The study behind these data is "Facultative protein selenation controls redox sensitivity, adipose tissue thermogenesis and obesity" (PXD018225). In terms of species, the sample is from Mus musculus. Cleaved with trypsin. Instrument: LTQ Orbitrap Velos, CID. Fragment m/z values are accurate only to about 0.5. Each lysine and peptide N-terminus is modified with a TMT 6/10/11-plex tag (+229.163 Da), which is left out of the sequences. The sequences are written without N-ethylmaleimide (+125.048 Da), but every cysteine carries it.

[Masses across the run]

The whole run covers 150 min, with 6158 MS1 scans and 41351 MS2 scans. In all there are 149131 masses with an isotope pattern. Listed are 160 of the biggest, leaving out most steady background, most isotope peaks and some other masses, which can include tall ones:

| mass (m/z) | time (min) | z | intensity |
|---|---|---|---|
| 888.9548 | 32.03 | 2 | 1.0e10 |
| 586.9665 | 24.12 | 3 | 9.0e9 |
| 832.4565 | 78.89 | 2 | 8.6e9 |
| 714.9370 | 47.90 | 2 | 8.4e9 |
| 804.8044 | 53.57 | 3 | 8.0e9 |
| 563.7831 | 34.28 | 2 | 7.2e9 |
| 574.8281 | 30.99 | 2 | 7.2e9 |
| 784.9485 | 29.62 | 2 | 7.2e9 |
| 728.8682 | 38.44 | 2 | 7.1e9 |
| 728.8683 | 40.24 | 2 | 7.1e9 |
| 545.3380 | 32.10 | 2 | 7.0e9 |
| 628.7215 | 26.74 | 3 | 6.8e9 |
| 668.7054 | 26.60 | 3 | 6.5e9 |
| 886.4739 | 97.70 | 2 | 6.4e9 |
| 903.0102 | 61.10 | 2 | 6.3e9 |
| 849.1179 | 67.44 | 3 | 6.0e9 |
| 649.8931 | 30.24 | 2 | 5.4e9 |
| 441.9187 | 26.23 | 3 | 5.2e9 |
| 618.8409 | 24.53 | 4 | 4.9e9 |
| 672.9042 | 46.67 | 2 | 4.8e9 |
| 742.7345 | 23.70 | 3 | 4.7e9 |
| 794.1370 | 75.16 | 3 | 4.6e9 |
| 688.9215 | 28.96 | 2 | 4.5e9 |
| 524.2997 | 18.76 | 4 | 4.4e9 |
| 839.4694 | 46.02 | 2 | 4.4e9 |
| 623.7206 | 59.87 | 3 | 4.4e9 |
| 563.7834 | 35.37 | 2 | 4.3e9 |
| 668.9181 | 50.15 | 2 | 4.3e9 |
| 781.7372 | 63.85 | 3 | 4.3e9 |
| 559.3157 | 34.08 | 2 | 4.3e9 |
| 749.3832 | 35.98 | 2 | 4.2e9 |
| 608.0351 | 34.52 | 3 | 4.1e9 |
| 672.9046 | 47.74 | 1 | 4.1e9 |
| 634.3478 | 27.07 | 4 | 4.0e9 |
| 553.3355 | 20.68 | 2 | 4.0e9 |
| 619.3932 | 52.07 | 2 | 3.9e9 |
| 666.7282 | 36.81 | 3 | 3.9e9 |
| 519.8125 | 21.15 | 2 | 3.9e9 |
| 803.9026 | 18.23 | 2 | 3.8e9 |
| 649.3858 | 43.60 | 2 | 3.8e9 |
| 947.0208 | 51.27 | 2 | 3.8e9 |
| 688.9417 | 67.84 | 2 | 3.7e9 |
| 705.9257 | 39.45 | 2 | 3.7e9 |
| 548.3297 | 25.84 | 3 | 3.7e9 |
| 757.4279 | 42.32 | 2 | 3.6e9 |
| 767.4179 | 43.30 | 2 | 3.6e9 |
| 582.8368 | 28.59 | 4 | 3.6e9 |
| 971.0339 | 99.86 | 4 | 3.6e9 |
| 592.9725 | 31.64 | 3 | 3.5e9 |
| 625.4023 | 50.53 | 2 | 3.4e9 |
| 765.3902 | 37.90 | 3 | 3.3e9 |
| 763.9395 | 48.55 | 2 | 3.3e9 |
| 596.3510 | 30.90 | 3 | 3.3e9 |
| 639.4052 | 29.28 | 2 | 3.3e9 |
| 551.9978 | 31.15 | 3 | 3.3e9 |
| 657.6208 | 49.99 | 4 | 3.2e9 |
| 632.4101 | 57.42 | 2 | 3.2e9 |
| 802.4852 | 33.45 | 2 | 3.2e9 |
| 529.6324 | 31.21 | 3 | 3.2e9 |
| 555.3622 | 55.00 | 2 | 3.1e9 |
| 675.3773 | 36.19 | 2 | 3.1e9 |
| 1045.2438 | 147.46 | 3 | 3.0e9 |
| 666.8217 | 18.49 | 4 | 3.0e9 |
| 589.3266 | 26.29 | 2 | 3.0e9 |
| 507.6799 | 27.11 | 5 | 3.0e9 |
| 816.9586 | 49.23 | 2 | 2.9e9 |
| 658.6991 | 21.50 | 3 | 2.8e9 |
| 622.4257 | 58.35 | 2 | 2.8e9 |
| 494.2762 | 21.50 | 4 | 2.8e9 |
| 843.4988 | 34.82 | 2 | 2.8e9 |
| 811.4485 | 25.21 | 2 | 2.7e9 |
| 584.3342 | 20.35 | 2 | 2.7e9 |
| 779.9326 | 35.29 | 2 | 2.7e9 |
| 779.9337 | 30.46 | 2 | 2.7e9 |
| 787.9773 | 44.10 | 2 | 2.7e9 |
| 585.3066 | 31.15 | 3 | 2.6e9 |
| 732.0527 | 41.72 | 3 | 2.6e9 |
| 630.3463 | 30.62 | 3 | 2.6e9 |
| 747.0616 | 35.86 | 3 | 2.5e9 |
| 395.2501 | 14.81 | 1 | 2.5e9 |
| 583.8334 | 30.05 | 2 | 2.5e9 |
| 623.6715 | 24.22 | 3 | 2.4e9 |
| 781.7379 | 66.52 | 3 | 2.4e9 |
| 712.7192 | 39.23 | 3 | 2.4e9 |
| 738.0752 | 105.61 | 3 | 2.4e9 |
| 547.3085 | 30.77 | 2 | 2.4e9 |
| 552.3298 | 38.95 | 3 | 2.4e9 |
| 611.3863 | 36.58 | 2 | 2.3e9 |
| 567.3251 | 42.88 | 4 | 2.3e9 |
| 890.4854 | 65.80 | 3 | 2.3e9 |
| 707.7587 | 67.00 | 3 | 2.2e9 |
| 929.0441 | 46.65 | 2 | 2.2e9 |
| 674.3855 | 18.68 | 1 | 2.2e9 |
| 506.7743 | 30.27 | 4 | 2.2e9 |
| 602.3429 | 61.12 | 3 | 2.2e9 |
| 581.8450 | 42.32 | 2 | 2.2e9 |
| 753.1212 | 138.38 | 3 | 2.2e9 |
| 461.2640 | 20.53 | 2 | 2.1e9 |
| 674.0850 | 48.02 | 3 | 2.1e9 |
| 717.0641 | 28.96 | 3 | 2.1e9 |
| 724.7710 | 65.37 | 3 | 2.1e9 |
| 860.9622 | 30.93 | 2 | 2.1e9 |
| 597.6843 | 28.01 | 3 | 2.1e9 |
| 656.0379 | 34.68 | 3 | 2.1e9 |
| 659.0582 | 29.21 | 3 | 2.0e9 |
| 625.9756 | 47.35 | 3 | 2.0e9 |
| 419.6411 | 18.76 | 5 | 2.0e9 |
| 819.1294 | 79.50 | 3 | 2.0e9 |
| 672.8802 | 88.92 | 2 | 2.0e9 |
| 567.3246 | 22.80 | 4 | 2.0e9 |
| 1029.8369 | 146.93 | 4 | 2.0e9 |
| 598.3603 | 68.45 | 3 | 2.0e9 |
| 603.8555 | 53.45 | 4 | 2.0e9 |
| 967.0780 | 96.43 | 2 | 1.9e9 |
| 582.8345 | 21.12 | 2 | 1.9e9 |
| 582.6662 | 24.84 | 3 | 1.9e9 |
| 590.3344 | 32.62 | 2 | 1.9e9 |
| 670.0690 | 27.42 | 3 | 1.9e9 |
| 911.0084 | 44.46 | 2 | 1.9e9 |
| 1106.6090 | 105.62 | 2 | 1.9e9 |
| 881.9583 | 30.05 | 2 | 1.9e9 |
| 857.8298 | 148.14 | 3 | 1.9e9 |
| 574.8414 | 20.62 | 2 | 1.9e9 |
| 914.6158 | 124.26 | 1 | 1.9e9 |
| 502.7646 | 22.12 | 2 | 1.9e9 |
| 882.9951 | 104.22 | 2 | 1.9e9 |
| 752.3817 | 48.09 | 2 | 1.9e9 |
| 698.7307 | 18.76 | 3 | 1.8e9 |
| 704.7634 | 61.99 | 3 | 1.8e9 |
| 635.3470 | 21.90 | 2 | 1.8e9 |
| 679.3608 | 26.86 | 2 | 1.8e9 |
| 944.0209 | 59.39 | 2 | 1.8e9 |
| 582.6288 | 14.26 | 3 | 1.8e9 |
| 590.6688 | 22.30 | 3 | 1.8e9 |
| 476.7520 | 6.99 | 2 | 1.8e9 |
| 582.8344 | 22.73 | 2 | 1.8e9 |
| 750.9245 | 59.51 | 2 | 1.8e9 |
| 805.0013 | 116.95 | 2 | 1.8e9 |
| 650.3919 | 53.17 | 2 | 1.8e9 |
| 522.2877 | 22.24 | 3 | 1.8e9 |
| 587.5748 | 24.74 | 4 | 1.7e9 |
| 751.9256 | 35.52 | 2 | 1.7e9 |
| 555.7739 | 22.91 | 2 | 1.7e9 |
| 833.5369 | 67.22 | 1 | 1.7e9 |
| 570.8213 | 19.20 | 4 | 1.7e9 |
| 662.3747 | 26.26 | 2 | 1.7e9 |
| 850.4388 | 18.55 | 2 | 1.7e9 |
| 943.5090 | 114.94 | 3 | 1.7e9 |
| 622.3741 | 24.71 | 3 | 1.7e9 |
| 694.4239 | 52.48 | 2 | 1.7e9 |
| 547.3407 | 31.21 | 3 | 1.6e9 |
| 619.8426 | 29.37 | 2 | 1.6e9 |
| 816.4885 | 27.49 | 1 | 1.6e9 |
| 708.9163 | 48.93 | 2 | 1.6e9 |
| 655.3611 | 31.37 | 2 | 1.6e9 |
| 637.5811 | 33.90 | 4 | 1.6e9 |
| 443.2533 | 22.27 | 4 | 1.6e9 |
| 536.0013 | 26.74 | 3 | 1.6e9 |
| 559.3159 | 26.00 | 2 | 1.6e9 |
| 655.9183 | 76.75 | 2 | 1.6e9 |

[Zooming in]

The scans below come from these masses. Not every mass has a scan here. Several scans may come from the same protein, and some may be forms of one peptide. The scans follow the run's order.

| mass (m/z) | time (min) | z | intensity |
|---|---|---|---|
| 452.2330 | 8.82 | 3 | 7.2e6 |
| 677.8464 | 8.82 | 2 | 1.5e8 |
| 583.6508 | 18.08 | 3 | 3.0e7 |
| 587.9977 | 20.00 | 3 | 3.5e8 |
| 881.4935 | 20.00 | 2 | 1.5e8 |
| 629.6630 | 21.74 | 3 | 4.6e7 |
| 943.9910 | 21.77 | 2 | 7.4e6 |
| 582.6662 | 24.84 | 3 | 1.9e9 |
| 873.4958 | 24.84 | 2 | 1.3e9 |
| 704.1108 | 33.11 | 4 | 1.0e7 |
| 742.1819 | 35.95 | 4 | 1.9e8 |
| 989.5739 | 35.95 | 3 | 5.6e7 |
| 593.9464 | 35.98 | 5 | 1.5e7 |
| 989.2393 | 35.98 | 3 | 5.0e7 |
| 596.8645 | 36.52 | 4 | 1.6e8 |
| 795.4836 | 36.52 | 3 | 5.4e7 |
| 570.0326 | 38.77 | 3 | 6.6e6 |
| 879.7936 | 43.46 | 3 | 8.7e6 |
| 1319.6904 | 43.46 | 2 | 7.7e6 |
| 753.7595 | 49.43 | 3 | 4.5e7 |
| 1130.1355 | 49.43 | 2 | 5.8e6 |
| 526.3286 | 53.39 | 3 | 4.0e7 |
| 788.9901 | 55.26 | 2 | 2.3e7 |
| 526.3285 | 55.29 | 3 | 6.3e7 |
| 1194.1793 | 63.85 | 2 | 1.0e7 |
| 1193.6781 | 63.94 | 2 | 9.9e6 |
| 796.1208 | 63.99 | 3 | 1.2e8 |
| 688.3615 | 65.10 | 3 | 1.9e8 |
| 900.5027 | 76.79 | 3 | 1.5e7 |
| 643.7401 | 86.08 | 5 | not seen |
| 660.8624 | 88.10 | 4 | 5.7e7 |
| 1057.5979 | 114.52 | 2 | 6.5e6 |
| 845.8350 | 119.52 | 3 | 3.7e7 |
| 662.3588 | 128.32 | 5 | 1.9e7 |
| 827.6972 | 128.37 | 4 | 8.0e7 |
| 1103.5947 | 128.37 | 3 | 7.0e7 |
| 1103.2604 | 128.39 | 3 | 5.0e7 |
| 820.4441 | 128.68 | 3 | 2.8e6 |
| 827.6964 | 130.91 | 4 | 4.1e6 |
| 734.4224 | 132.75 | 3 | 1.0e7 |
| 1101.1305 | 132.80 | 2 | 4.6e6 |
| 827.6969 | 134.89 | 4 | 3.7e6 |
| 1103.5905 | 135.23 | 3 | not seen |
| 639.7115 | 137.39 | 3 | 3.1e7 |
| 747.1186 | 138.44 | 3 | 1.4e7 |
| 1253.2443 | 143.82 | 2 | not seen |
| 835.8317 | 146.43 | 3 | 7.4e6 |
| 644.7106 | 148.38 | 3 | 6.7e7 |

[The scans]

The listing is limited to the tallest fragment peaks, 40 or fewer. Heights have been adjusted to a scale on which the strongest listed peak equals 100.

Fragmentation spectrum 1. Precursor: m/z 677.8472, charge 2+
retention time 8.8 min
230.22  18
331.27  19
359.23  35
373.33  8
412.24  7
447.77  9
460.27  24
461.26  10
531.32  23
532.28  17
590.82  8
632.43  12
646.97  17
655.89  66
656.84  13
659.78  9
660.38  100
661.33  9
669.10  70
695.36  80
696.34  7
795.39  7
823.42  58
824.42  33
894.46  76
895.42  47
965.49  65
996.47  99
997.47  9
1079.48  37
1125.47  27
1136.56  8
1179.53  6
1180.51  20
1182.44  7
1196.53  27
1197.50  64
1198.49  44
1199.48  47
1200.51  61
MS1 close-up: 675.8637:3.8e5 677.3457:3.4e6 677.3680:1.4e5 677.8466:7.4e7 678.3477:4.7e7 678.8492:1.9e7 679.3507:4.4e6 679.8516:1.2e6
Hits:
  ETAEYAANTR	99%
Matched peaks: 660.38 (b4), 996.47 (y9), 695.36 (y6), 894.46 (b6), 669.10 (prec-H2O++), 965.49 (b7), 823.42 (b5), 895.42 (y8), 1079.48 (b8), 359.23 (b1), 824.42 (y7), 460.27 (b2), 531.32 (b3), 1180.51 (b9), 331.27 (a1), 532.28 (y5), 632.43 (a4), 461.26 (y4), 661.33 (b4 M+1), 997.47 (y9 M+1), 696.34 (y6 M+1), 795.39 (a5)

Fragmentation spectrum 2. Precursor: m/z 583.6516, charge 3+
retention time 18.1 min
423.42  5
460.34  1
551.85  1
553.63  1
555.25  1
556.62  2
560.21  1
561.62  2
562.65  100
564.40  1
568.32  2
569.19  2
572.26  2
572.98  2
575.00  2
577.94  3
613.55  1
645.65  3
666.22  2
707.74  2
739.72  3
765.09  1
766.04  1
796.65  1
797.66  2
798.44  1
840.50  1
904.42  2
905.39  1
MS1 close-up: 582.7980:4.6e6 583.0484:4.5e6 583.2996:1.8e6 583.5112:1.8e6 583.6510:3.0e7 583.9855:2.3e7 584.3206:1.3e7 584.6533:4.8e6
Hits:
  TEASARPGFLAM[Oxidation]PR	90%
Matched peaks: 423.42 (b6++), 577.94 (prec-H2O+++), 739.72 (b12++), 645.65 (y12++), 666.22 (b11++)

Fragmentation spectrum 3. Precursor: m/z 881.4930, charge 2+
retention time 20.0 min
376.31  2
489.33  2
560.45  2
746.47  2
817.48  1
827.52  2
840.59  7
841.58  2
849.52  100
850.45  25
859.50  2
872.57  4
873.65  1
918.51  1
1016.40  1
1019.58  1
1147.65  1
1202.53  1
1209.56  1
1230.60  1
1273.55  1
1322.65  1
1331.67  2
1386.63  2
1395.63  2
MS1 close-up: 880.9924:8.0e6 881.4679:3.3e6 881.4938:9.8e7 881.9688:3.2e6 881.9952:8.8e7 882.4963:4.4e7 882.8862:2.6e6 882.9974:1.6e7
Hits:
  HTM[Oxidation]QTTAWALK	90%
Matched peaks: 872.57 (prec-H2O++), 376.31 (y1), 1386.63 (b10), 746.47 (y4), 560.45 (y3), 489.33 (y2), 1202.53 (b8), 1273.55 (b9)

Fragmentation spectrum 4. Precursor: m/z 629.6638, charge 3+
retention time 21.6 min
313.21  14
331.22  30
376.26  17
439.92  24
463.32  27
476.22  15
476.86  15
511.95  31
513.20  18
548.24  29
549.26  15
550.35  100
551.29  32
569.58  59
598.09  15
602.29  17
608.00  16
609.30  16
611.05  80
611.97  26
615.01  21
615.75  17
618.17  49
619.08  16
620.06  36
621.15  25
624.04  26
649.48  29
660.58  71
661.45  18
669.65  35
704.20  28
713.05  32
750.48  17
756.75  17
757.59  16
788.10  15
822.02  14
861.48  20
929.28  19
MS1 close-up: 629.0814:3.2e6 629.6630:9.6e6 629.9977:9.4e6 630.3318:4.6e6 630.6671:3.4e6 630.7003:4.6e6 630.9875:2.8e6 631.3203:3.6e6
Hits:
  ECHLNADTVSSK	99%
Matched peaks: 550.35 (y3), 569.58 (b7++), 620.06 (b8++), 669.65 (b9++), 551.29 (y3 M+1), 713.05 (b10++), 511.95 (b6++), 331.22 (a1), 649.48 (y4), 463.32 (y2), 624.04 (prec-H2O+++), 750.48 (y5), 376.26 (y1), 476.22 (b5++)

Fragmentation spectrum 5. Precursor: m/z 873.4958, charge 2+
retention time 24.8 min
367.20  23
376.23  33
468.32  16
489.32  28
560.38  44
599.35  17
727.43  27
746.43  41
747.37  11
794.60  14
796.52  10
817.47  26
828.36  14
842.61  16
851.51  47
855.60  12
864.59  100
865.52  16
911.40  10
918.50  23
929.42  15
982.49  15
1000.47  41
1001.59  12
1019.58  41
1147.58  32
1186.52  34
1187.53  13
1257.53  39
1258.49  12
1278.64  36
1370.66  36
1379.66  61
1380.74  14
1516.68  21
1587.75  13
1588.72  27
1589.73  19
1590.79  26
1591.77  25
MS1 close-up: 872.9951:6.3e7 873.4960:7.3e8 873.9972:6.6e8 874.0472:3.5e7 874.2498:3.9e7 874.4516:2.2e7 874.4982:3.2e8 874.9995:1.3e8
Against scan 3, this peptide measures about 15.99 Da lighter. Shared peaks include that scan's y1, y2, y3 and y4. Moved by the same mass: that scan's b8 to 1186.52, b9 to 1257.53, b10 to 1370.66.
Hits:
  HTMQTTAWALK	99%
Matched peaks: 864.59 (prec-H2O++), 1379.66 (y10), 560.38 (y3), 1000.47 (b7), 746.43 (y4), 1019.58 (y7), 1257.53 (b9), 1370.66 (b10), 1278.64 (y9), 1186.52 (b8), 376.23 (y1), 1147.58 (y8), 489.32 (y2), 727.43 (b4), 817.47 (y5), 918.50 (y6), 367.20 (b1), 599.35 (b3), 468.32 (b2), 982.49 (b7-H2O), 929.42 (b6), 1380.74 (y10 M+1), 828.36 (b5), 1187.53 (b8 M+1), 1258.49 (b9 M+1), 747.37 (y4 M+1), 911.40 (b6-H2O)

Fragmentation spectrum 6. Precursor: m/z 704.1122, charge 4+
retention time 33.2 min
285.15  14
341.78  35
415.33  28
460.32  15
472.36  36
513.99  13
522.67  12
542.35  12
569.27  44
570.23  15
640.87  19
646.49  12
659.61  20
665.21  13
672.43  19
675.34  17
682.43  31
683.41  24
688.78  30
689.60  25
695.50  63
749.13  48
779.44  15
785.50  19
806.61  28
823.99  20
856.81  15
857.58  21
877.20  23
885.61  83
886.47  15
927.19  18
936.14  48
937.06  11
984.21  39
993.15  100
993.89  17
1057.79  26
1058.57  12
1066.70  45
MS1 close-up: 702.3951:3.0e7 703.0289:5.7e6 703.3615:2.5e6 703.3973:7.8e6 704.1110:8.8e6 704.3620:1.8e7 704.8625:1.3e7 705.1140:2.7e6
Hits:
  DSHLFNTGTDFKDGASSDSVVR	99%
Matched peaks: 993.15 (y17++), 885.61 (y15++), 936.14 (y16++), 1066.70 (y18++), 569.27 (b3), 472.36 (b6++), 341.78 (b4++), 682.43 (b4), 415.33 (b5++), 806.61 (y13++), 877.20 (y9), 823.99 (y21+++), 785.50 (b18+++), 675.34 (y11++), 570.23 (b3 M+1), 856.81 (y14++), 460.32 (y4), 285.15 (b3++), 646.49 (b13+++), 522.67 (b7++)

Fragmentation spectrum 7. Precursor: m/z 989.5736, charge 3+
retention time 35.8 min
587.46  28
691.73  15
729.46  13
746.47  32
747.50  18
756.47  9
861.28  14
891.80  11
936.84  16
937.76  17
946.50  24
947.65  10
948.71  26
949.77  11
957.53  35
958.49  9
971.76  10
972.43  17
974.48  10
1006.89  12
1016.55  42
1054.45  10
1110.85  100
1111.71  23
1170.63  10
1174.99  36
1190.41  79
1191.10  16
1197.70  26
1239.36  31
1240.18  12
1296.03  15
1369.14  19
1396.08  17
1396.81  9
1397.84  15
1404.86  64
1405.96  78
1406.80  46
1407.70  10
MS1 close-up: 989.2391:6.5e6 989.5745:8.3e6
Hits:
  KPVAELTEEEKYDQELK selected as M+1	98%
Matched peaks: 1110.85 (b13++), 1190.41 (y16++), 1174.99 (b14++), 746.47 (y4), 1239.36 (b15++), 587.46 (b1), 1197.70 (b7), 747.50 (y4 M+1), 691.73 (y7++), 1296.03 (b16++), 861.28 (y5), 729.46 (y4-NH3), 971.76 (b11++)

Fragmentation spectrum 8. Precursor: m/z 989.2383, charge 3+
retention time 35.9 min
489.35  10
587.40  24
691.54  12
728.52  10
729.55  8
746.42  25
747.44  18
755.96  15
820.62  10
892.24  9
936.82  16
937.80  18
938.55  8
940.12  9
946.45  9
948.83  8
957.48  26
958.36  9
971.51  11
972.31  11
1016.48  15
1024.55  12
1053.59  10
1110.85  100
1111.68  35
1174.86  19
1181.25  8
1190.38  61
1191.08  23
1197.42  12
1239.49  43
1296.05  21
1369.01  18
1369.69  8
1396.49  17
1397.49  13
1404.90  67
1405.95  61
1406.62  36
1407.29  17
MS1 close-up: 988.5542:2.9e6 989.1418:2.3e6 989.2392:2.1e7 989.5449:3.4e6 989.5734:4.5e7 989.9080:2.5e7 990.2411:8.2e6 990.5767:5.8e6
Hits:
  KPVAELTEEEKYDQELK	99%
Matched peaks: 1110.85 (b13++), 1190.38 (y16++), 1239.49 (b15++), 746.42 (y4), 587.40 (b1), 1296.05 (b16++), 1174.86 (b14++), 755.96 (y8++), 1024.55 (y6), 691.54 (y7++), 971.51 (b11++), 728.52 (b9++ or y14+++), 1053.59 (b12++), 820.62 (y9++), 489.35 (y2), 1181.25 (y16-H2O++)

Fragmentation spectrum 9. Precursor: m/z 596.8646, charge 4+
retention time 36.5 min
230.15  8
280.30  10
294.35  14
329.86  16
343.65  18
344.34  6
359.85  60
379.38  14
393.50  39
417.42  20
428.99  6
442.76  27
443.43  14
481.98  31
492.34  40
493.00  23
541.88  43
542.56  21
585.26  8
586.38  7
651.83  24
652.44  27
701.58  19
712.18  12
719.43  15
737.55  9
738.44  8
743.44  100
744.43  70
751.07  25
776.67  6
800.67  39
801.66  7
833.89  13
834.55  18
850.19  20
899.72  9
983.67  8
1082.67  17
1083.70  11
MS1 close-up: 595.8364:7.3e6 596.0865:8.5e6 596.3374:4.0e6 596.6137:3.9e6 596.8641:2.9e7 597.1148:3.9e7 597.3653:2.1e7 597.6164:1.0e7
Hits:
  KVVVVVPNEEDWKR	99%
Matched peaks: 359.85 (y3++), 541.88 (b6++), 492.34 (b5++), 393.50 (b3++), 800.67 (y11++), 481.98 (y5++), 442.76 (b4++), 751.07 (y10++), 651.83 (y8++), 850.19 (y12++), 417.42 (y4++), 701.58 (y9++), 343.65 (b2++), 1082.67 (b6), 294.35 (b1++), 833.89 (b11++), 712.18 (b9++), 1083.70 (b6 M+1), 737.55 (b13+++), 899.72 (y13++), 983.67 (b5), 428.99 (y8-H2O+++), 776.67 (b10++)

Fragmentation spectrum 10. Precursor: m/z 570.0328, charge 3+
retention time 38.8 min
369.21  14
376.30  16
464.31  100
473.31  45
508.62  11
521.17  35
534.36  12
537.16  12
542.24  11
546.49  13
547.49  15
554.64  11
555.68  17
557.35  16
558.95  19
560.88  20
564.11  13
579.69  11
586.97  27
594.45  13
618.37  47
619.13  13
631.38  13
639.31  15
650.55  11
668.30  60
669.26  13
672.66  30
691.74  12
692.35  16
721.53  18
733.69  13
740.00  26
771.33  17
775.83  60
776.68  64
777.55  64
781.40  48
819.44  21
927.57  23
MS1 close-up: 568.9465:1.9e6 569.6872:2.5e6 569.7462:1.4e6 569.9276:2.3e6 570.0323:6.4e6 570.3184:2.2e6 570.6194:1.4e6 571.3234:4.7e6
Hits:
  SGFFIPKPK	99%
Matched peaks: 464.31 (y4++), 668.30 (b4), 781.40 (b5), 618.37 (b7++), 473.31 (y2), 521.17 (b3 or y5++), 927.57 (y4), 376.30 (y1), 594.45 (y6++), 564.11 (prec-H2O+++), 669.26 (b4 M+1)

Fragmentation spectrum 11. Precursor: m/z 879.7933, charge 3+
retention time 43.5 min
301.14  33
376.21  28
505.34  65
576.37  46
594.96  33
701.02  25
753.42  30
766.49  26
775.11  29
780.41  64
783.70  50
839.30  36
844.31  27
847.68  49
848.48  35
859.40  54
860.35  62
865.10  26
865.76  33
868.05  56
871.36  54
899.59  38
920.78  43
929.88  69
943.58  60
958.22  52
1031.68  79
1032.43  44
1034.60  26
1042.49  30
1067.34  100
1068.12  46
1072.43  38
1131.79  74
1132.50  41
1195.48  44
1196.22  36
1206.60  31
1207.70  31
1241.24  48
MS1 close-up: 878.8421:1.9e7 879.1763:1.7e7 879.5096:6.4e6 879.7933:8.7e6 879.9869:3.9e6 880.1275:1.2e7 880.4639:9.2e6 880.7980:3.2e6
Hits:
  APNGPSPIATASGQSEYGFAEK	90%
Matched peaks: 1067.34 (b20++), 1031.68 (b19++), 1131.79 (b21++), 929.88 (b17++), 505.34 (y2), 780.41 (y5), 943.58 (y6), 958.22 (b18++), 783.70 (b15++), 576.37 (y3), 1072.43 (y7), 594.96 (b11-H2O++), 301.14 (b1), 1206.60 (b11), 753.42 (b6), 376.21 (y1), 1034.60 (b9)

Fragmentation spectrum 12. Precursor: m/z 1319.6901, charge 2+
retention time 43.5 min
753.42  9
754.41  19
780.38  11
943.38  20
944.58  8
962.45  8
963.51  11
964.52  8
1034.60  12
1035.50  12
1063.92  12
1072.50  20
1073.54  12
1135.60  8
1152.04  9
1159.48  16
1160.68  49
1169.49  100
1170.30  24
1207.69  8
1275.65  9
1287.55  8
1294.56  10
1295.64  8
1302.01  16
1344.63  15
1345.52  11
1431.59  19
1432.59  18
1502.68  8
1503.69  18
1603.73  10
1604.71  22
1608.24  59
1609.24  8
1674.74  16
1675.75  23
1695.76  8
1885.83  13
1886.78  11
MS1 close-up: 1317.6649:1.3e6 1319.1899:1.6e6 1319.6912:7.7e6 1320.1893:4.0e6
Hits:
  APNGPSPIATASGQSEYGFAEK selected as M+1	75%
  APN[Deamidated]GPSPIATASGQSEYGFAEK	20%
Matched peaks under the best match: 1169.49 (y21++), 943.38 (y6), 1072.50 (y7), 1431.59 (y11), 1432.59 (y11 M+1), 1159.48 (y8), 1674.74 (y14), 1344.63 (y10), 1034.60 (b9), 1073.54 (y7 M+1), 780.38 (y5), 1345.52 (y10 M+1), 963.51 (b8), 1603.73 (y13), 1275.65 (b12-H2O), 753.42 (b6), 964.52 (b8 M+1), 1502.68 (y12), 1135.60 (b10), 1287.55 (y9)

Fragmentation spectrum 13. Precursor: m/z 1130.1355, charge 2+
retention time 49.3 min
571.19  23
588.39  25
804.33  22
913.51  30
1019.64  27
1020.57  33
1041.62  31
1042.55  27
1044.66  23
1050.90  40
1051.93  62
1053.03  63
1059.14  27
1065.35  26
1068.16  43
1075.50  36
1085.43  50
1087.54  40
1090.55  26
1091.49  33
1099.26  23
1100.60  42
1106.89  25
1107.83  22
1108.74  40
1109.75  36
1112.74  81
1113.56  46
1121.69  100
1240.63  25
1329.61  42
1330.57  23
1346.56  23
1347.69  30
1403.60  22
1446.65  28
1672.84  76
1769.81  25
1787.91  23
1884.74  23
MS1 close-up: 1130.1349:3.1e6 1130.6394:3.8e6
Hits:
  SRDLLVQQASQCLSK	90%
Matched peaks: 1041.62 (b7), 913.51 (b6), 1019.64 (y6), 1090.55 (y7), 1769.81 (y13-NH3), 588.39 (b3), 1240.63 (b9), 1346.56 (y9), 571.19 (b3-NH3), 804.33 (y4)

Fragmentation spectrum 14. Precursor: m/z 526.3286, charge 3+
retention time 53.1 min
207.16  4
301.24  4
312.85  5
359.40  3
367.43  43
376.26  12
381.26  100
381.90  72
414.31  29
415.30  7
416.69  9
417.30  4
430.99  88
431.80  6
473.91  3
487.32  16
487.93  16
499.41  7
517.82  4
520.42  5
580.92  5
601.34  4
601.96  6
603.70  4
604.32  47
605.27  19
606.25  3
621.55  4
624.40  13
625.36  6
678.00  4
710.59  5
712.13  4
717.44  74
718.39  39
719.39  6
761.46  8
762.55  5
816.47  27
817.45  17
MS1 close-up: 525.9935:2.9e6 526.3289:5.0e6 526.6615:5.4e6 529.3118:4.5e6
Hits:
  ALLPHVLCK	99%
Matched peaks: 381.26 (b5++), 430.99 (b6++), 717.44 (y3), 604.32 (y2), 718.39 (y3 M+1), 414.31 (b2), 816.47 (y4), 605.27 (y2 M+1), 817.45 (y4 M+1), 487.32 (b7++), 624.40 (b4), 376.26 (y1), 761.46 (b5), 499.41 (a3), 415.30 (b2 M+1), 625.36 (b4 M+1), 762.55 (b5 M+1), 601.34 (b8++), 301.24 (b1)

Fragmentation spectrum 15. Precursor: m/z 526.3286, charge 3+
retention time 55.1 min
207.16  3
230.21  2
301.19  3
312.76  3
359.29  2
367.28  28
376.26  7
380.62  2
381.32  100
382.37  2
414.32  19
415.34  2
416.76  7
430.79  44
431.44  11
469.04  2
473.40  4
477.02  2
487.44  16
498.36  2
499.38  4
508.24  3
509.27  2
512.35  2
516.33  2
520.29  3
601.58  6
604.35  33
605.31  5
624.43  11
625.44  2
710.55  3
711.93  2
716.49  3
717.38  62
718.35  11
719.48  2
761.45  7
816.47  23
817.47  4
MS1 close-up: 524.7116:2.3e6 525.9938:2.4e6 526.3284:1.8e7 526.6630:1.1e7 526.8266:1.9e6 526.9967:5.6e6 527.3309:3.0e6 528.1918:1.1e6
The same precursor as scan 14, but 2 min later. The peaks in common include that scan's b5++, b6++, b7++, b8++, y1, y2, y3 and y4.
Hits:
  ALLPHVLCK	99%
Matched peaks: 381.32 (b5++), 717.38 (y3), 430.79 (b6++), 604.35 (y2), 816.47 (y4), 414.32 (b2), 487.44 (b7++), 718.35 (y3 M+1), 624.43 (b4), 376.26 (y1), 761.45 (b5), 601.58 (b8++), 605.31 (y2 M+1), 499.38 (a3), 817.47 (y4 M+1), 312.76 (b4++), 301.19 (b1), 625.44 (b4 M+1), 415.34 (b2 M+1)

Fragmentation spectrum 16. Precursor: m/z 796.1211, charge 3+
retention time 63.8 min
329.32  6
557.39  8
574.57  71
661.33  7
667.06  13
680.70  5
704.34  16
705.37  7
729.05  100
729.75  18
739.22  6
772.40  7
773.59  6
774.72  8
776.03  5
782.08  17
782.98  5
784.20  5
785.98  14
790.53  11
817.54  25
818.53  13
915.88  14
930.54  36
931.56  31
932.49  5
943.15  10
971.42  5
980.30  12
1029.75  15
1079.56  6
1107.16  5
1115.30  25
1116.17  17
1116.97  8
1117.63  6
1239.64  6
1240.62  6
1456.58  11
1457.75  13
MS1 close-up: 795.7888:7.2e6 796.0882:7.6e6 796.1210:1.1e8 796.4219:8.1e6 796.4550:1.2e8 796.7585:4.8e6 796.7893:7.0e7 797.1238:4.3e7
Hits:
  VVEFLLPPDKESAPSSGR	99%
Matched peaks: 729.05 (y12++), 574.57 (y9++), 930.54 (b6), 817.54 (b5), 704.34 (b4), 1029.75 (y17++), 915.88 (y15++), 818.53 (b5 M+1), 980.30 (y16++), 1456.58 (y12), 557.39 (b3), 661.33 (y7), 772.40 (y8-H2O), 705.37 (b4 M+1), 1239.64 (b9), 329.32 (b1)

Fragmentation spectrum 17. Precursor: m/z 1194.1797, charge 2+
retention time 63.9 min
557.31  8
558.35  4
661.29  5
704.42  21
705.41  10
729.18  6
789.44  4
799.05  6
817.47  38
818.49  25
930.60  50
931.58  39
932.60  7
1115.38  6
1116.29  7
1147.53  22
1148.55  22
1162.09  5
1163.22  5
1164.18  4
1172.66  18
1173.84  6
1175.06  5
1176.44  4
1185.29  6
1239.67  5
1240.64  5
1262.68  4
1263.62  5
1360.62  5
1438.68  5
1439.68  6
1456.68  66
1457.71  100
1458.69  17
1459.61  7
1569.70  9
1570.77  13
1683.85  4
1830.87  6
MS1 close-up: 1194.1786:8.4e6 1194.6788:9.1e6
Hits:
  VVEFLLPPDKESAPSSGR selected as M+1	90%
Matched peaks: 1456.68 (y12), 930.60 (b6), 817.47 (b5), 818.49 (b5 M+1), 1147.53 (y9), 704.42 (b4), 705.41 (b4 M+1), 1569.70 (y13), 557.31 (b3), 1439.68 (y12-NH3), 799.05 (b10++), 661.29 (y7), 1239.67 (b9), 1438.68 (y12-H2O), 789.44 (a5), 1262.68 (y10)

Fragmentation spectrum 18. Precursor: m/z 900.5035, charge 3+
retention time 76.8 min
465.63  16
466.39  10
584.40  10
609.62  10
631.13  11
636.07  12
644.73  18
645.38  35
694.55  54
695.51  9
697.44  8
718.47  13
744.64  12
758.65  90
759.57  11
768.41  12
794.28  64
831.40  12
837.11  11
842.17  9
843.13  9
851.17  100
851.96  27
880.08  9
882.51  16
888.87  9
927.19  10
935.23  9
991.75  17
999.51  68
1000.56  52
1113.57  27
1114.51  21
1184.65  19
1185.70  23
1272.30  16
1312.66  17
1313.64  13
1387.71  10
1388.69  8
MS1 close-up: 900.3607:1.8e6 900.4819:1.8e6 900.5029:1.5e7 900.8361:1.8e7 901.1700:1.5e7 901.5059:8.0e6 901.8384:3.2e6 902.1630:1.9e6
Hits:
  CKDISSAVQANPALTELSLR	90%
Matched peaks: 851.17 (b11++), 758.65 (b9++), 999.51 (y9), 794.28 (b10++), 694.55 (b8++), 1000.56 (y9 M+1), 1113.57 (y10), 1114.51 (y10 M+1), 1184.65 (y11), 644.73 (b7++), 1312.66 (y12), 991.75 (b14++), 465.63 (b3++), 1313.64 (y12 M+1), 718.47 (y6), 831.40 (y7), 1387.71 (b8), 609.62 (b6++), 935.23 (b13++), 697.44 (y13-H2O++), 1388.69 (b8 M+1)

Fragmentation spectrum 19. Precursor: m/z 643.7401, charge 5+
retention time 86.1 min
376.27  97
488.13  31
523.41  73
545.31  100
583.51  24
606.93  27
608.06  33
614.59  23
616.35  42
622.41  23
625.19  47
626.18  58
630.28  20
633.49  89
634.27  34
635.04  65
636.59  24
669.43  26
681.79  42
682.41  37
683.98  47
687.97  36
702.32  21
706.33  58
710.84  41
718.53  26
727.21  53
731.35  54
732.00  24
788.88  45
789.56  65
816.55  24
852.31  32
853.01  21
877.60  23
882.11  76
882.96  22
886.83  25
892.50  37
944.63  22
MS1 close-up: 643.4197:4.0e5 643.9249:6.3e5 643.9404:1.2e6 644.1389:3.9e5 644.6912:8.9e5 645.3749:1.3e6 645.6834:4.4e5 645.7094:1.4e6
Hits:
  NFNKDGDLVDWWTQQSANNFK	90%
Matched peaks: 376.27 (y1), 882.11 (b11++), 523.41 (y2), 727.21 (y10++), 788.88 (b10++), 583.51 (y8++), 877.60 (y12++), 944.63 (b4-H2O)

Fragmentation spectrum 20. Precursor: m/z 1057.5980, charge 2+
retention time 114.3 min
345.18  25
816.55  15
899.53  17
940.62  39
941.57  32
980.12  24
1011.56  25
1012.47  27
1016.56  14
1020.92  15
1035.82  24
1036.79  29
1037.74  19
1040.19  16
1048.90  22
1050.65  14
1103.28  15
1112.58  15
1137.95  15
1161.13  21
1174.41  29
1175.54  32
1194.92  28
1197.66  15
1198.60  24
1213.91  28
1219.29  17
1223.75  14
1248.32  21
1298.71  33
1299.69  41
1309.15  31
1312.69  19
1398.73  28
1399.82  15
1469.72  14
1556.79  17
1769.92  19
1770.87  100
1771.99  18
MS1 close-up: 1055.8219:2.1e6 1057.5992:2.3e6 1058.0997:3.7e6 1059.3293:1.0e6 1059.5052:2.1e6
Hits:
  N[Deamidated]TISAVTWAPAAVLGTVGR	80%
Matched peaks: 940.62 (y10), 1298.71 (y13), 345.18 (b1), 1011.56 (y11), 1048.90 (prec-H2O++), 1769.92 (y18), 899.53 (b7-H2O), 816.55 (b6), 1197.66 (y12)

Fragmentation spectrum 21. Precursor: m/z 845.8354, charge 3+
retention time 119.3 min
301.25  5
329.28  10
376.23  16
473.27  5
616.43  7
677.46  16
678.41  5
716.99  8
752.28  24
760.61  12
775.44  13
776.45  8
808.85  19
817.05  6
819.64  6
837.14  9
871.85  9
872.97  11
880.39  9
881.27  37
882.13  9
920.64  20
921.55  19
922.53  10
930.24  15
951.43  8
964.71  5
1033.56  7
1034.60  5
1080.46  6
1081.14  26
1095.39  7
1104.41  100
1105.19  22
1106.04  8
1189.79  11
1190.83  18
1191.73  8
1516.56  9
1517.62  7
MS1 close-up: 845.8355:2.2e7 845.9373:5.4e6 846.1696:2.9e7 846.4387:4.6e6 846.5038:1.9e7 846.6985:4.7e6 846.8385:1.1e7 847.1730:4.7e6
Hits:
  VPFSDKVSLALGSVWDK	99%
Matched peaks: 1104.41 (y16++), 881.27 (y12++), 752.28 (b10++), 920.64 (y6), 808.85 (b11++), 677.46 (y3), 376.23 (y1), 930.24 (b14++), 775.44 (b5), 329.28 (b1), 837.14 (b12++), 880.39 (b13++), 1095.39 (y16-H2O++), 1033.56 (y7), 616.43 (b7++), 1080.46 (b16++), 473.27 (y2-H2O), 678.41 (y3 M+1), 1034.60 (y7 M+1), 301.25 (a1)

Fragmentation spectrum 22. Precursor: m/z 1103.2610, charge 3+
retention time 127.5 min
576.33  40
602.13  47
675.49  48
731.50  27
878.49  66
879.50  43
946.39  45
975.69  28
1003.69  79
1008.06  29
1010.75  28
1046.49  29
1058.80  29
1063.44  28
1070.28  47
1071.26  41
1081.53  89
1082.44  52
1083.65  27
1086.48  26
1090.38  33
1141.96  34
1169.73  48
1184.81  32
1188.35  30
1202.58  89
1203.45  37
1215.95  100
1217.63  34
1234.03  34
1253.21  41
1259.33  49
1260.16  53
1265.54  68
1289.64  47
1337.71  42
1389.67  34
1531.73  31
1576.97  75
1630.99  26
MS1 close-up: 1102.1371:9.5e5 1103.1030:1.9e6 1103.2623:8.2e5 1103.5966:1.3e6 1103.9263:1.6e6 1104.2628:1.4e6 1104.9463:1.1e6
Hits:
  DVSSLFPDVVNCMQTDNLELKK	90%
Matched peaks: 1215.95 (y16++), 1202.58 (y6), 878.49 (b6), 602.13 (y6++), 1289.64 (y17++), 879.50 (b6 M+1), 1203.45 (y6 M+1), 1389.67 (y19++), 1090.38 (b8), 975.69 (y4), 1010.75 (y12++), 731.50 (b5), 1630.99 (b12)

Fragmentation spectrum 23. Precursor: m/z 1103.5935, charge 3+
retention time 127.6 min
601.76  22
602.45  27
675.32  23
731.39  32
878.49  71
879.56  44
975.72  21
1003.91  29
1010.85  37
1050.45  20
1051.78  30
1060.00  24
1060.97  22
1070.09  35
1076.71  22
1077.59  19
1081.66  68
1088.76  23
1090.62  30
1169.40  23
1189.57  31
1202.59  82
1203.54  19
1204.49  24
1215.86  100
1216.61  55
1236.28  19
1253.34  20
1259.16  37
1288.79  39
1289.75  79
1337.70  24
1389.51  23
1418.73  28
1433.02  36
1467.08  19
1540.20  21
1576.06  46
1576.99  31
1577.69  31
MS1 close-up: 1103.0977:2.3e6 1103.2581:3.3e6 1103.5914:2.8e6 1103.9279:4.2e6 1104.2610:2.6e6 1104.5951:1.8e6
Hits:
  DVSSLFPDVVNCMQTDNLELKK selected as M+1	80%
Matched peaks: 1215.86 (y16++), 1202.59 (y6), 878.49 (b6), 879.56 (b6 M+1), 1010.85 (y12++), 1433.02 (y20++), 731.39 (b5), 1189.57 (b9), 1090.62 (b8), 1418.73 (y8), 1060.00 (y13++), 1389.51 (y19++), 1088.76 (y5), 601.76 (y6++), 975.72 (y4), 1467.08 (b21++), 1203.54 (y6 M+1)

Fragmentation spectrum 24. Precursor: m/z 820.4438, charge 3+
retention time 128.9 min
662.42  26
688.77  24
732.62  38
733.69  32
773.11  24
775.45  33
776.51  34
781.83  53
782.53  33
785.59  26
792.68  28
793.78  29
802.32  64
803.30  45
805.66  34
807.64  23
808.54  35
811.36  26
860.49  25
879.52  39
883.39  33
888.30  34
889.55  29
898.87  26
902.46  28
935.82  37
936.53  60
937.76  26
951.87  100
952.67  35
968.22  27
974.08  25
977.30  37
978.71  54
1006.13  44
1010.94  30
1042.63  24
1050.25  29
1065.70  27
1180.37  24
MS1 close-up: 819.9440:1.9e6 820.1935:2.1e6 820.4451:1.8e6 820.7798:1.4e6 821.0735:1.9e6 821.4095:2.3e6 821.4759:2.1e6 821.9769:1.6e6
Hits:
  VLQLPVVSGTCECFQK	60%
Matched peaks: 978.71 (b7 or b14++), 879.52 (y4), 1065.70 (b8), 1042.63 (b15++)

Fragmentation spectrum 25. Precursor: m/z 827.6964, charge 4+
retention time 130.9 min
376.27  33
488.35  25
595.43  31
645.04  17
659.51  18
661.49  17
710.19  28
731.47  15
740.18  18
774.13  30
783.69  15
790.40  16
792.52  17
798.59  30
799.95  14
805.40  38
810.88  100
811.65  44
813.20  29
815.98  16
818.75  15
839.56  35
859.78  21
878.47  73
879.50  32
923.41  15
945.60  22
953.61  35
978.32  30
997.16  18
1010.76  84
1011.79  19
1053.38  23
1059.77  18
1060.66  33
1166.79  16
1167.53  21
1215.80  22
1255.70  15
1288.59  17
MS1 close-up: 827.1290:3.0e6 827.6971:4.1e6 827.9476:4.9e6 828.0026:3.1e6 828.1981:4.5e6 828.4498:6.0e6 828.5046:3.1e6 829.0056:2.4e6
The same neutral mass as scan 22, in a different charge state, but 3 min later. Recurring here: scan 22's b5, b6, y12++ and y16++.
Hits:
  DVSSLFPDVVNCMQTDNLELKK	99%
Matched peaks: 810.88 (y16+++), 1010.76 (y12++), 878.47 (b6), 839.56 (y10++), 953.61 (y11++), 376.27 (y1), 879.50 (b6 M+1), 595.43 (b9++), 774.13 (y9++), 710.19 (y8++), 488.35 (y4++ or b7++), 1053.38 (b16++), 945.60 (b14++), 1215.80 (y16++), 1167.53 (y15++ or b18++), 740.18 (y14+++), 659.51 (y7++), 1288.59 (b10 or b20++), 645.04 (b10++), 815.98 (b12++), 731.47 (b5)

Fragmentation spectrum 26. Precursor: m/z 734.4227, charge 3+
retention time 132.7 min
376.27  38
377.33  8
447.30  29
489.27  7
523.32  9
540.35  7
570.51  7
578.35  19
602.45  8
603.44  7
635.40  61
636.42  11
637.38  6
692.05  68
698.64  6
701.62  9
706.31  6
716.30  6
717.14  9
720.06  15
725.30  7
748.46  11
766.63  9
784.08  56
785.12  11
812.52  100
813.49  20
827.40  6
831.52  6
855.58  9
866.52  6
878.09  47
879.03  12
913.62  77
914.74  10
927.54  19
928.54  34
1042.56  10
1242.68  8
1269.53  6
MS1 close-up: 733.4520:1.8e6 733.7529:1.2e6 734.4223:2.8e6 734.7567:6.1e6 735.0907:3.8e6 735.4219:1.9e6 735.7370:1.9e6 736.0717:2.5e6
Hits:
  VLGATLAGCELALGMAK	99%
Matched peaks: 812.52 (b14++), 913.62 (b16++), 692.05 (b11++), 635.40 (y4), 784.08 (b13++), 878.09 (b15++), 376.27 (y1), 447.30 (y2), 578.35 (y3), 636.42 (y4 M+1), 748.46 (y5), 855.58 (b7), 377.33 (y1 M+1), 570.51 (b4), 1269.53 (b10)

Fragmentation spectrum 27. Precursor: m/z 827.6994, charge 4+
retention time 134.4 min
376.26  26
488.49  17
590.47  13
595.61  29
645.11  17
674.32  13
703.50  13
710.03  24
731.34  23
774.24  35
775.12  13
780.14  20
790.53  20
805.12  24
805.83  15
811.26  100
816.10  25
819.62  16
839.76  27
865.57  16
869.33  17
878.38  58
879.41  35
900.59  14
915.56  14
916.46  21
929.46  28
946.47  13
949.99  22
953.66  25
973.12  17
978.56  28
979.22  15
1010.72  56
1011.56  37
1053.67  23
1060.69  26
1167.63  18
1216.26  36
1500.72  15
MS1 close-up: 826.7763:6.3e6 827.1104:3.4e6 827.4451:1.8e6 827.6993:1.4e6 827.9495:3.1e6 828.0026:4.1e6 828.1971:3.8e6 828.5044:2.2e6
Same neutral mass as scan 22, at another charge, but 7 min later. The peaks in common include that scan's b5, b6 and y12++.
Hits:
  DVSSLFPDVVNCMQTDNLELKK	90%
Matched peaks: 811.26 (y16+++), 878.38 (b6), 1010.72 (y12++), 879.41 (b6 M+1), 774.24 (y9++), 839.76 (y10++), 376.26 (y1), 953.66 (y11++), 816.10 (b12++), 710.03 (y8++), 731.34 (b5), 1053.67 (b16++), 488.49 (y4++ or b7++), 674.32 (y12+++)

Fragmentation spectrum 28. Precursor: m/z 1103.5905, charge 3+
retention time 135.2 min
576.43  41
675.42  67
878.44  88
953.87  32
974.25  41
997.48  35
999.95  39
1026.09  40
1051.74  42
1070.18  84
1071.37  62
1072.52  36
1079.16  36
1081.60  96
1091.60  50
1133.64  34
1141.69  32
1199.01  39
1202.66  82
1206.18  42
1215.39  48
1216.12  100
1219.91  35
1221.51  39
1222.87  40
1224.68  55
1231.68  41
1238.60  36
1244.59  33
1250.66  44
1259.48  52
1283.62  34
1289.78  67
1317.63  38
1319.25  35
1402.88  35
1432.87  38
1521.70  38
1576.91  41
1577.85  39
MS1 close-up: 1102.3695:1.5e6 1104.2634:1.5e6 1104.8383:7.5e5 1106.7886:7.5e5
Hits:
  DVSSLFPDVVNCMQ[Deamidated]TDNLELKK	30%
  DVSSLFPDVVN[Deamidated]CMQTDNLELKK	15%
  DVSSLFPDVVNCMQTDN[Deamidated]LELKK	10%
  DVSSLFPDVVNCMQTDNLELKK selected as M+1	5%
Matched peaks under the best match: 1216.12 (y16++), 878.44 (b6), 1202.66 (y6), 1289.78 (y17++), 1317.63 (y7), 1402.88 (b11), 953.87 (y11++)

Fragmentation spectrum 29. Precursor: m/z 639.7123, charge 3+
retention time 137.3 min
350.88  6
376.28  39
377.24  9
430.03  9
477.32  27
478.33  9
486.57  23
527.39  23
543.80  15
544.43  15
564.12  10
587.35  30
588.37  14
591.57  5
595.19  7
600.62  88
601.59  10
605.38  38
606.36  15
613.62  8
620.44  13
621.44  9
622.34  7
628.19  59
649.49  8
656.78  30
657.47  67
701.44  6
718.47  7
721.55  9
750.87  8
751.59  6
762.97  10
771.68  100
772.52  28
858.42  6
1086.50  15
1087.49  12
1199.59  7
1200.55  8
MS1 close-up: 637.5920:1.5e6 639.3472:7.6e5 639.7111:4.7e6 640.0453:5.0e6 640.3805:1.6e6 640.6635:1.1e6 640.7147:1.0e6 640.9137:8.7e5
Hits:
  CVSTLLDLIQTK	99%
Matched peaks: 771.68 (b11++), 600.62 (b8++), 376.28 (y1), 605.38 (y3), 656.78 (b9++), 587.35 (y3-H2O or y8++), 477.32 (y2), 486.57 (b6++), 606.36 (y3 M+1), 543.80 (b7++), 1086.50 (b7), 1087.49 (b7 M+1), 430.03 (b5++ or a1), 478.33 (y2 M+1), 377.24 (y1 M+1), 1199.59 (b8), 718.47 (y4), 701.44 (y4-NH3), 858.42 (b5), 591.57 (b8-H2O++)

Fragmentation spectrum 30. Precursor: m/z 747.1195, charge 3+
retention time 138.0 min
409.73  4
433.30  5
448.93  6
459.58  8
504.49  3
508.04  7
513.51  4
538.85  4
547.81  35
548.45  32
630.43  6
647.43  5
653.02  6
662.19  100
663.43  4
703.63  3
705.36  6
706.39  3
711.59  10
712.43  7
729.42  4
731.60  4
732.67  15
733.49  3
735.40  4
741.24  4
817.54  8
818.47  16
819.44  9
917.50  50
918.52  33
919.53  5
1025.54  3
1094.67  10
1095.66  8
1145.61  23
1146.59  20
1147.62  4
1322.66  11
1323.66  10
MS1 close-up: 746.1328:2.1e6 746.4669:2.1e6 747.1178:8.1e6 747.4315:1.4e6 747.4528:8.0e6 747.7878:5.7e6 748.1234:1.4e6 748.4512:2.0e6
Hits: unidentified

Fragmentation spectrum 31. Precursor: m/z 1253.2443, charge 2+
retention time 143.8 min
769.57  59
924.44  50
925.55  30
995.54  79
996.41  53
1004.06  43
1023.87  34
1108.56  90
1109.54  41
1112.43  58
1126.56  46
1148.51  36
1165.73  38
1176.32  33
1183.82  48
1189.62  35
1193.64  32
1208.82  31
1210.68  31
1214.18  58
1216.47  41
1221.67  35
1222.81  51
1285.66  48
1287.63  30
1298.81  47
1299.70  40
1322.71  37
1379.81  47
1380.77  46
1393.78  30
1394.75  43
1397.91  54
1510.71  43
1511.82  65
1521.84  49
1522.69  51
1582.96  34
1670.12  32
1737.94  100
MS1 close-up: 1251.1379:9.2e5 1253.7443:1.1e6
Hits:
  LVTLISQQATLLASNEAFK	99%
Matched peaks: 1108.56 (y8), 995.54 (y7), 769.57 (b5), 1397.91 (b11), 996.41 (y7 M+1), 1522.69 (y12 M+1), 924.44 (y6), 1521.84 (y12), 1183.82 (b9), 1109.54 (y8 M+1), 1322.71 (y10), 1221.67 (y9), 925.55 (y6 M+1), 1393.78 (y11)

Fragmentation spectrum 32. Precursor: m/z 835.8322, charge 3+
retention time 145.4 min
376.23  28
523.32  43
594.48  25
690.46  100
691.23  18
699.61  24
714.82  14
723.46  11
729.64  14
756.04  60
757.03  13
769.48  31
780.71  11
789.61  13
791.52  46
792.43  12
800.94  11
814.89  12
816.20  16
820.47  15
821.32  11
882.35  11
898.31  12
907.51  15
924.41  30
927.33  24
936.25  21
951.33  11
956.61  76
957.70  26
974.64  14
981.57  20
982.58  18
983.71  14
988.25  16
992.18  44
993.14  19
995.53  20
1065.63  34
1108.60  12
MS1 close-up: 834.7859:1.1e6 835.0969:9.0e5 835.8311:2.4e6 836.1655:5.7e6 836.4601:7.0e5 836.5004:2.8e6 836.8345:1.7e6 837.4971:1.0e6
The same neutral mass as scan 31, in a different charge state, but 2 min later. The peaks in common include that scan's b5, y6, y7 and y8.
Hits:
  LVTLISQQATLLASNEAFK	99%
Matched peaks: 690.46 (b11-H2O++), 956.61 (b16++), 756.04 (b12++), 791.52 (b13++), 992.18 (b17++), 523.32 (y2), 1065.63 (b18++), 769.48 (b5), 924.41 (y6), 376.23 (y1), 594.48 (y3), 699.61 (b11++), 995.53 (y7), 1108.60 (y8), 723.46 (y4)

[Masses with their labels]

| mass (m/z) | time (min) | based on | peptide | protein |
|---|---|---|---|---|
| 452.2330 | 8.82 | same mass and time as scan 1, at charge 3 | ETAEYAANTR | Plin1 |
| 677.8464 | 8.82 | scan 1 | ETAEYAANTR | Plin1 |
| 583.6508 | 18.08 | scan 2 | TEASARPGFLAM[Oxidation]PR | Plin1 |
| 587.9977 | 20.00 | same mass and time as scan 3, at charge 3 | HTM[Oxidation]QTTAWALK | Plin1 |
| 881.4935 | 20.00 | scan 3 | HTM[Oxidation]QTTAWALK | Plin1 |
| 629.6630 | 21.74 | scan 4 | ECHLNADTVSSK | Ap2b1 |
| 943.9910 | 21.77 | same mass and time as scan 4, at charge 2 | ECHLNADTVSSK | Ap2b1 |
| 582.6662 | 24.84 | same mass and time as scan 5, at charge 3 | HTMQTTAWALK | Plin1 |
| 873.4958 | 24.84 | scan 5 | HTMQTTAWALK | Plin1 |
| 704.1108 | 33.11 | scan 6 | DSHLFNTGTDFKDGASSDSVVR | Bltp3b |
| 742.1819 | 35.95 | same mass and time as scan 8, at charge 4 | KPVAELTEEEKYDQELK | Mrps7 |
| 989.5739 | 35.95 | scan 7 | KPVAELTEEEKYDQELK selected as M+1 | Mrps7 |
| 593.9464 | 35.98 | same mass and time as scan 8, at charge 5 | KPVAELTEEEKYDQELK | Mrps7 |
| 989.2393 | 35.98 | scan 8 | KPVAELTEEEKYDQELK | Mrps7 |
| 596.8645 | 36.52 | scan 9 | KVVVVVPNEEDWKR | Hnrnpul2 |
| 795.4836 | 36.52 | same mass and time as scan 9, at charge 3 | KVVVVVPNEEDWKR | Hnrnpul2 |
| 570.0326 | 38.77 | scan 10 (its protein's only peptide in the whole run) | SGFFIPKPK | Sp100 (rests on one peptide) |
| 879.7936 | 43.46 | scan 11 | APNGPSPIATASGQSEYGFAEK | Bltp3b |
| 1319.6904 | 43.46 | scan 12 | APNGPSPIATASGQSEYGFAEK selected as M+1 (uncertain) | Bltp3b |
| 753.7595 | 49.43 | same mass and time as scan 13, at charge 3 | SRDLLVQQASQCLSK | Hnrnpul2 |
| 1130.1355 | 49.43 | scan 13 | SRDLLVQQASQCLSK | Hnrnpul2 |
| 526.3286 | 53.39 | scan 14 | ALLPHVLCK | Hnrnpul2 |
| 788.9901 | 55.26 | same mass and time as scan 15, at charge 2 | ALLPHVLCK | Hnrnpul2 |
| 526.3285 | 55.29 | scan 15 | ALLPHVLCK | Hnrnpul2 |
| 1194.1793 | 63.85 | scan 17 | VVEFLLPPDKESAPSSGR selected as M+1 | Plin1 |
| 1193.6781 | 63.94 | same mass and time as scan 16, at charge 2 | VVEFLLPPDKESAPSSGR | Plin1 |
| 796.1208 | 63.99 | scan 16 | VVEFLLPPDKESAPSSGR | Plin1 |
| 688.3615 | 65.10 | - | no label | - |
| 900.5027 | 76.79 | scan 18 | CKDISSAVQANPALTELSLR | Rnh1 |
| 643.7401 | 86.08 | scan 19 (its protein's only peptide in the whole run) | NFNKDGDLVDWWTQQSANNFK | Mme (rests on one peptide) |
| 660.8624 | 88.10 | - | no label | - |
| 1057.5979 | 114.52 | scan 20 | N[Deamidated]TISAVTWAPAAVLGTVGR (uncertain) | Plin1, if the peptide is right |
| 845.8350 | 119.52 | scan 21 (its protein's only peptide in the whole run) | VPFSDKVSLALGSVWDK | Glucosidase II alpha-subunit (Q9R1N7) (rests on one peptide) |
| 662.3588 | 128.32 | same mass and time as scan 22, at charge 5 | DVSSLFPDVVNCMQTDNLELKK | Ap2b1 |
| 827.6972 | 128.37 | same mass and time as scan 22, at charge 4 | DVSSLFPDVVNCMQTDNLELKK | Ap2b1 |
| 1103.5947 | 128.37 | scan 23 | DVSSLFPDVVNCMQTDNLELKK selected as M+1 (uncertain) | Ap2b1, if the peptide is right |
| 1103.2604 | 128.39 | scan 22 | DVSSLFPDVVNCMQTDNLELKK | Ap2b1 |
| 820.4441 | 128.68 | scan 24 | VLQLPVVSGTCECFQK (uncertain) | Plin1, if the peptide is right |
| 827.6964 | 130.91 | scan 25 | DVSSLFPDVVNCMQTDNLELKK | Ap2b1 |
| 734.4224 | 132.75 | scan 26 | VLGATLAGCELALGMAK | Plin1 |
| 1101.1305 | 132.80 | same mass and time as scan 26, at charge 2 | VLGATLAGCELALGMAK | Plin1 |
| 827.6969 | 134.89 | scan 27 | DVSSLFPDVVNCMQTDNLELKK | Ap2b1 |
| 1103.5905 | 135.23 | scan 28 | DVSSLFPDVVNCMQ[Deamidated]TDNLELKK (only a guess) | Ap2b1, if the peptide is right |
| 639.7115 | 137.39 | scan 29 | CVSTLLDLIQTK | Ap2b1 (or a close relative) |
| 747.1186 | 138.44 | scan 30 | no label | - |
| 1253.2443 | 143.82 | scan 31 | LVTLISQQATLLASNEAFK | Bcap31 |
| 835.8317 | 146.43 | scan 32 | LVTLISQQATLLASNEAFK | Bcap31 |
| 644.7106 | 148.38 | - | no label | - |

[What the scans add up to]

- Scans 1, 2, 3, 5, 16, 17 and 26: 5 peptides of Perilipin-1 (Plin1, Q8CGN5). These scans cover residues 142-168, 187-204, 231-241 and 471-484 of its 517 residues. Scans 20 and 24 may belong here too.
- Scans 4, 22, 25, 27 and 29: 3 peptides of AP-2 complex subunit beta (Ap2b1, Q9DBG3). These scans cover residues 46-67, 391-402 and 856-867 of its 937 residues. 1 of the peptides could also come from a close relative. Scans 23 and 28 may belong here too.
- Scans 6, 11 and 12: 2 peptides of Bridge-like lipid transfer protein family member 3B (Bltp3b, A2RSJ4). These scans cover residues 99-120 and 1359-1380 of its 1457 residues.
- Scans 9, 13, 14 and 15: 3 peptides of Heterogeneous nuclear ribonucleoprotein U-like protein 2 (Hnrnpul2, Q00PI9). These scans cover residues 396-404, 505-519 and 556-569 of its 745 residues.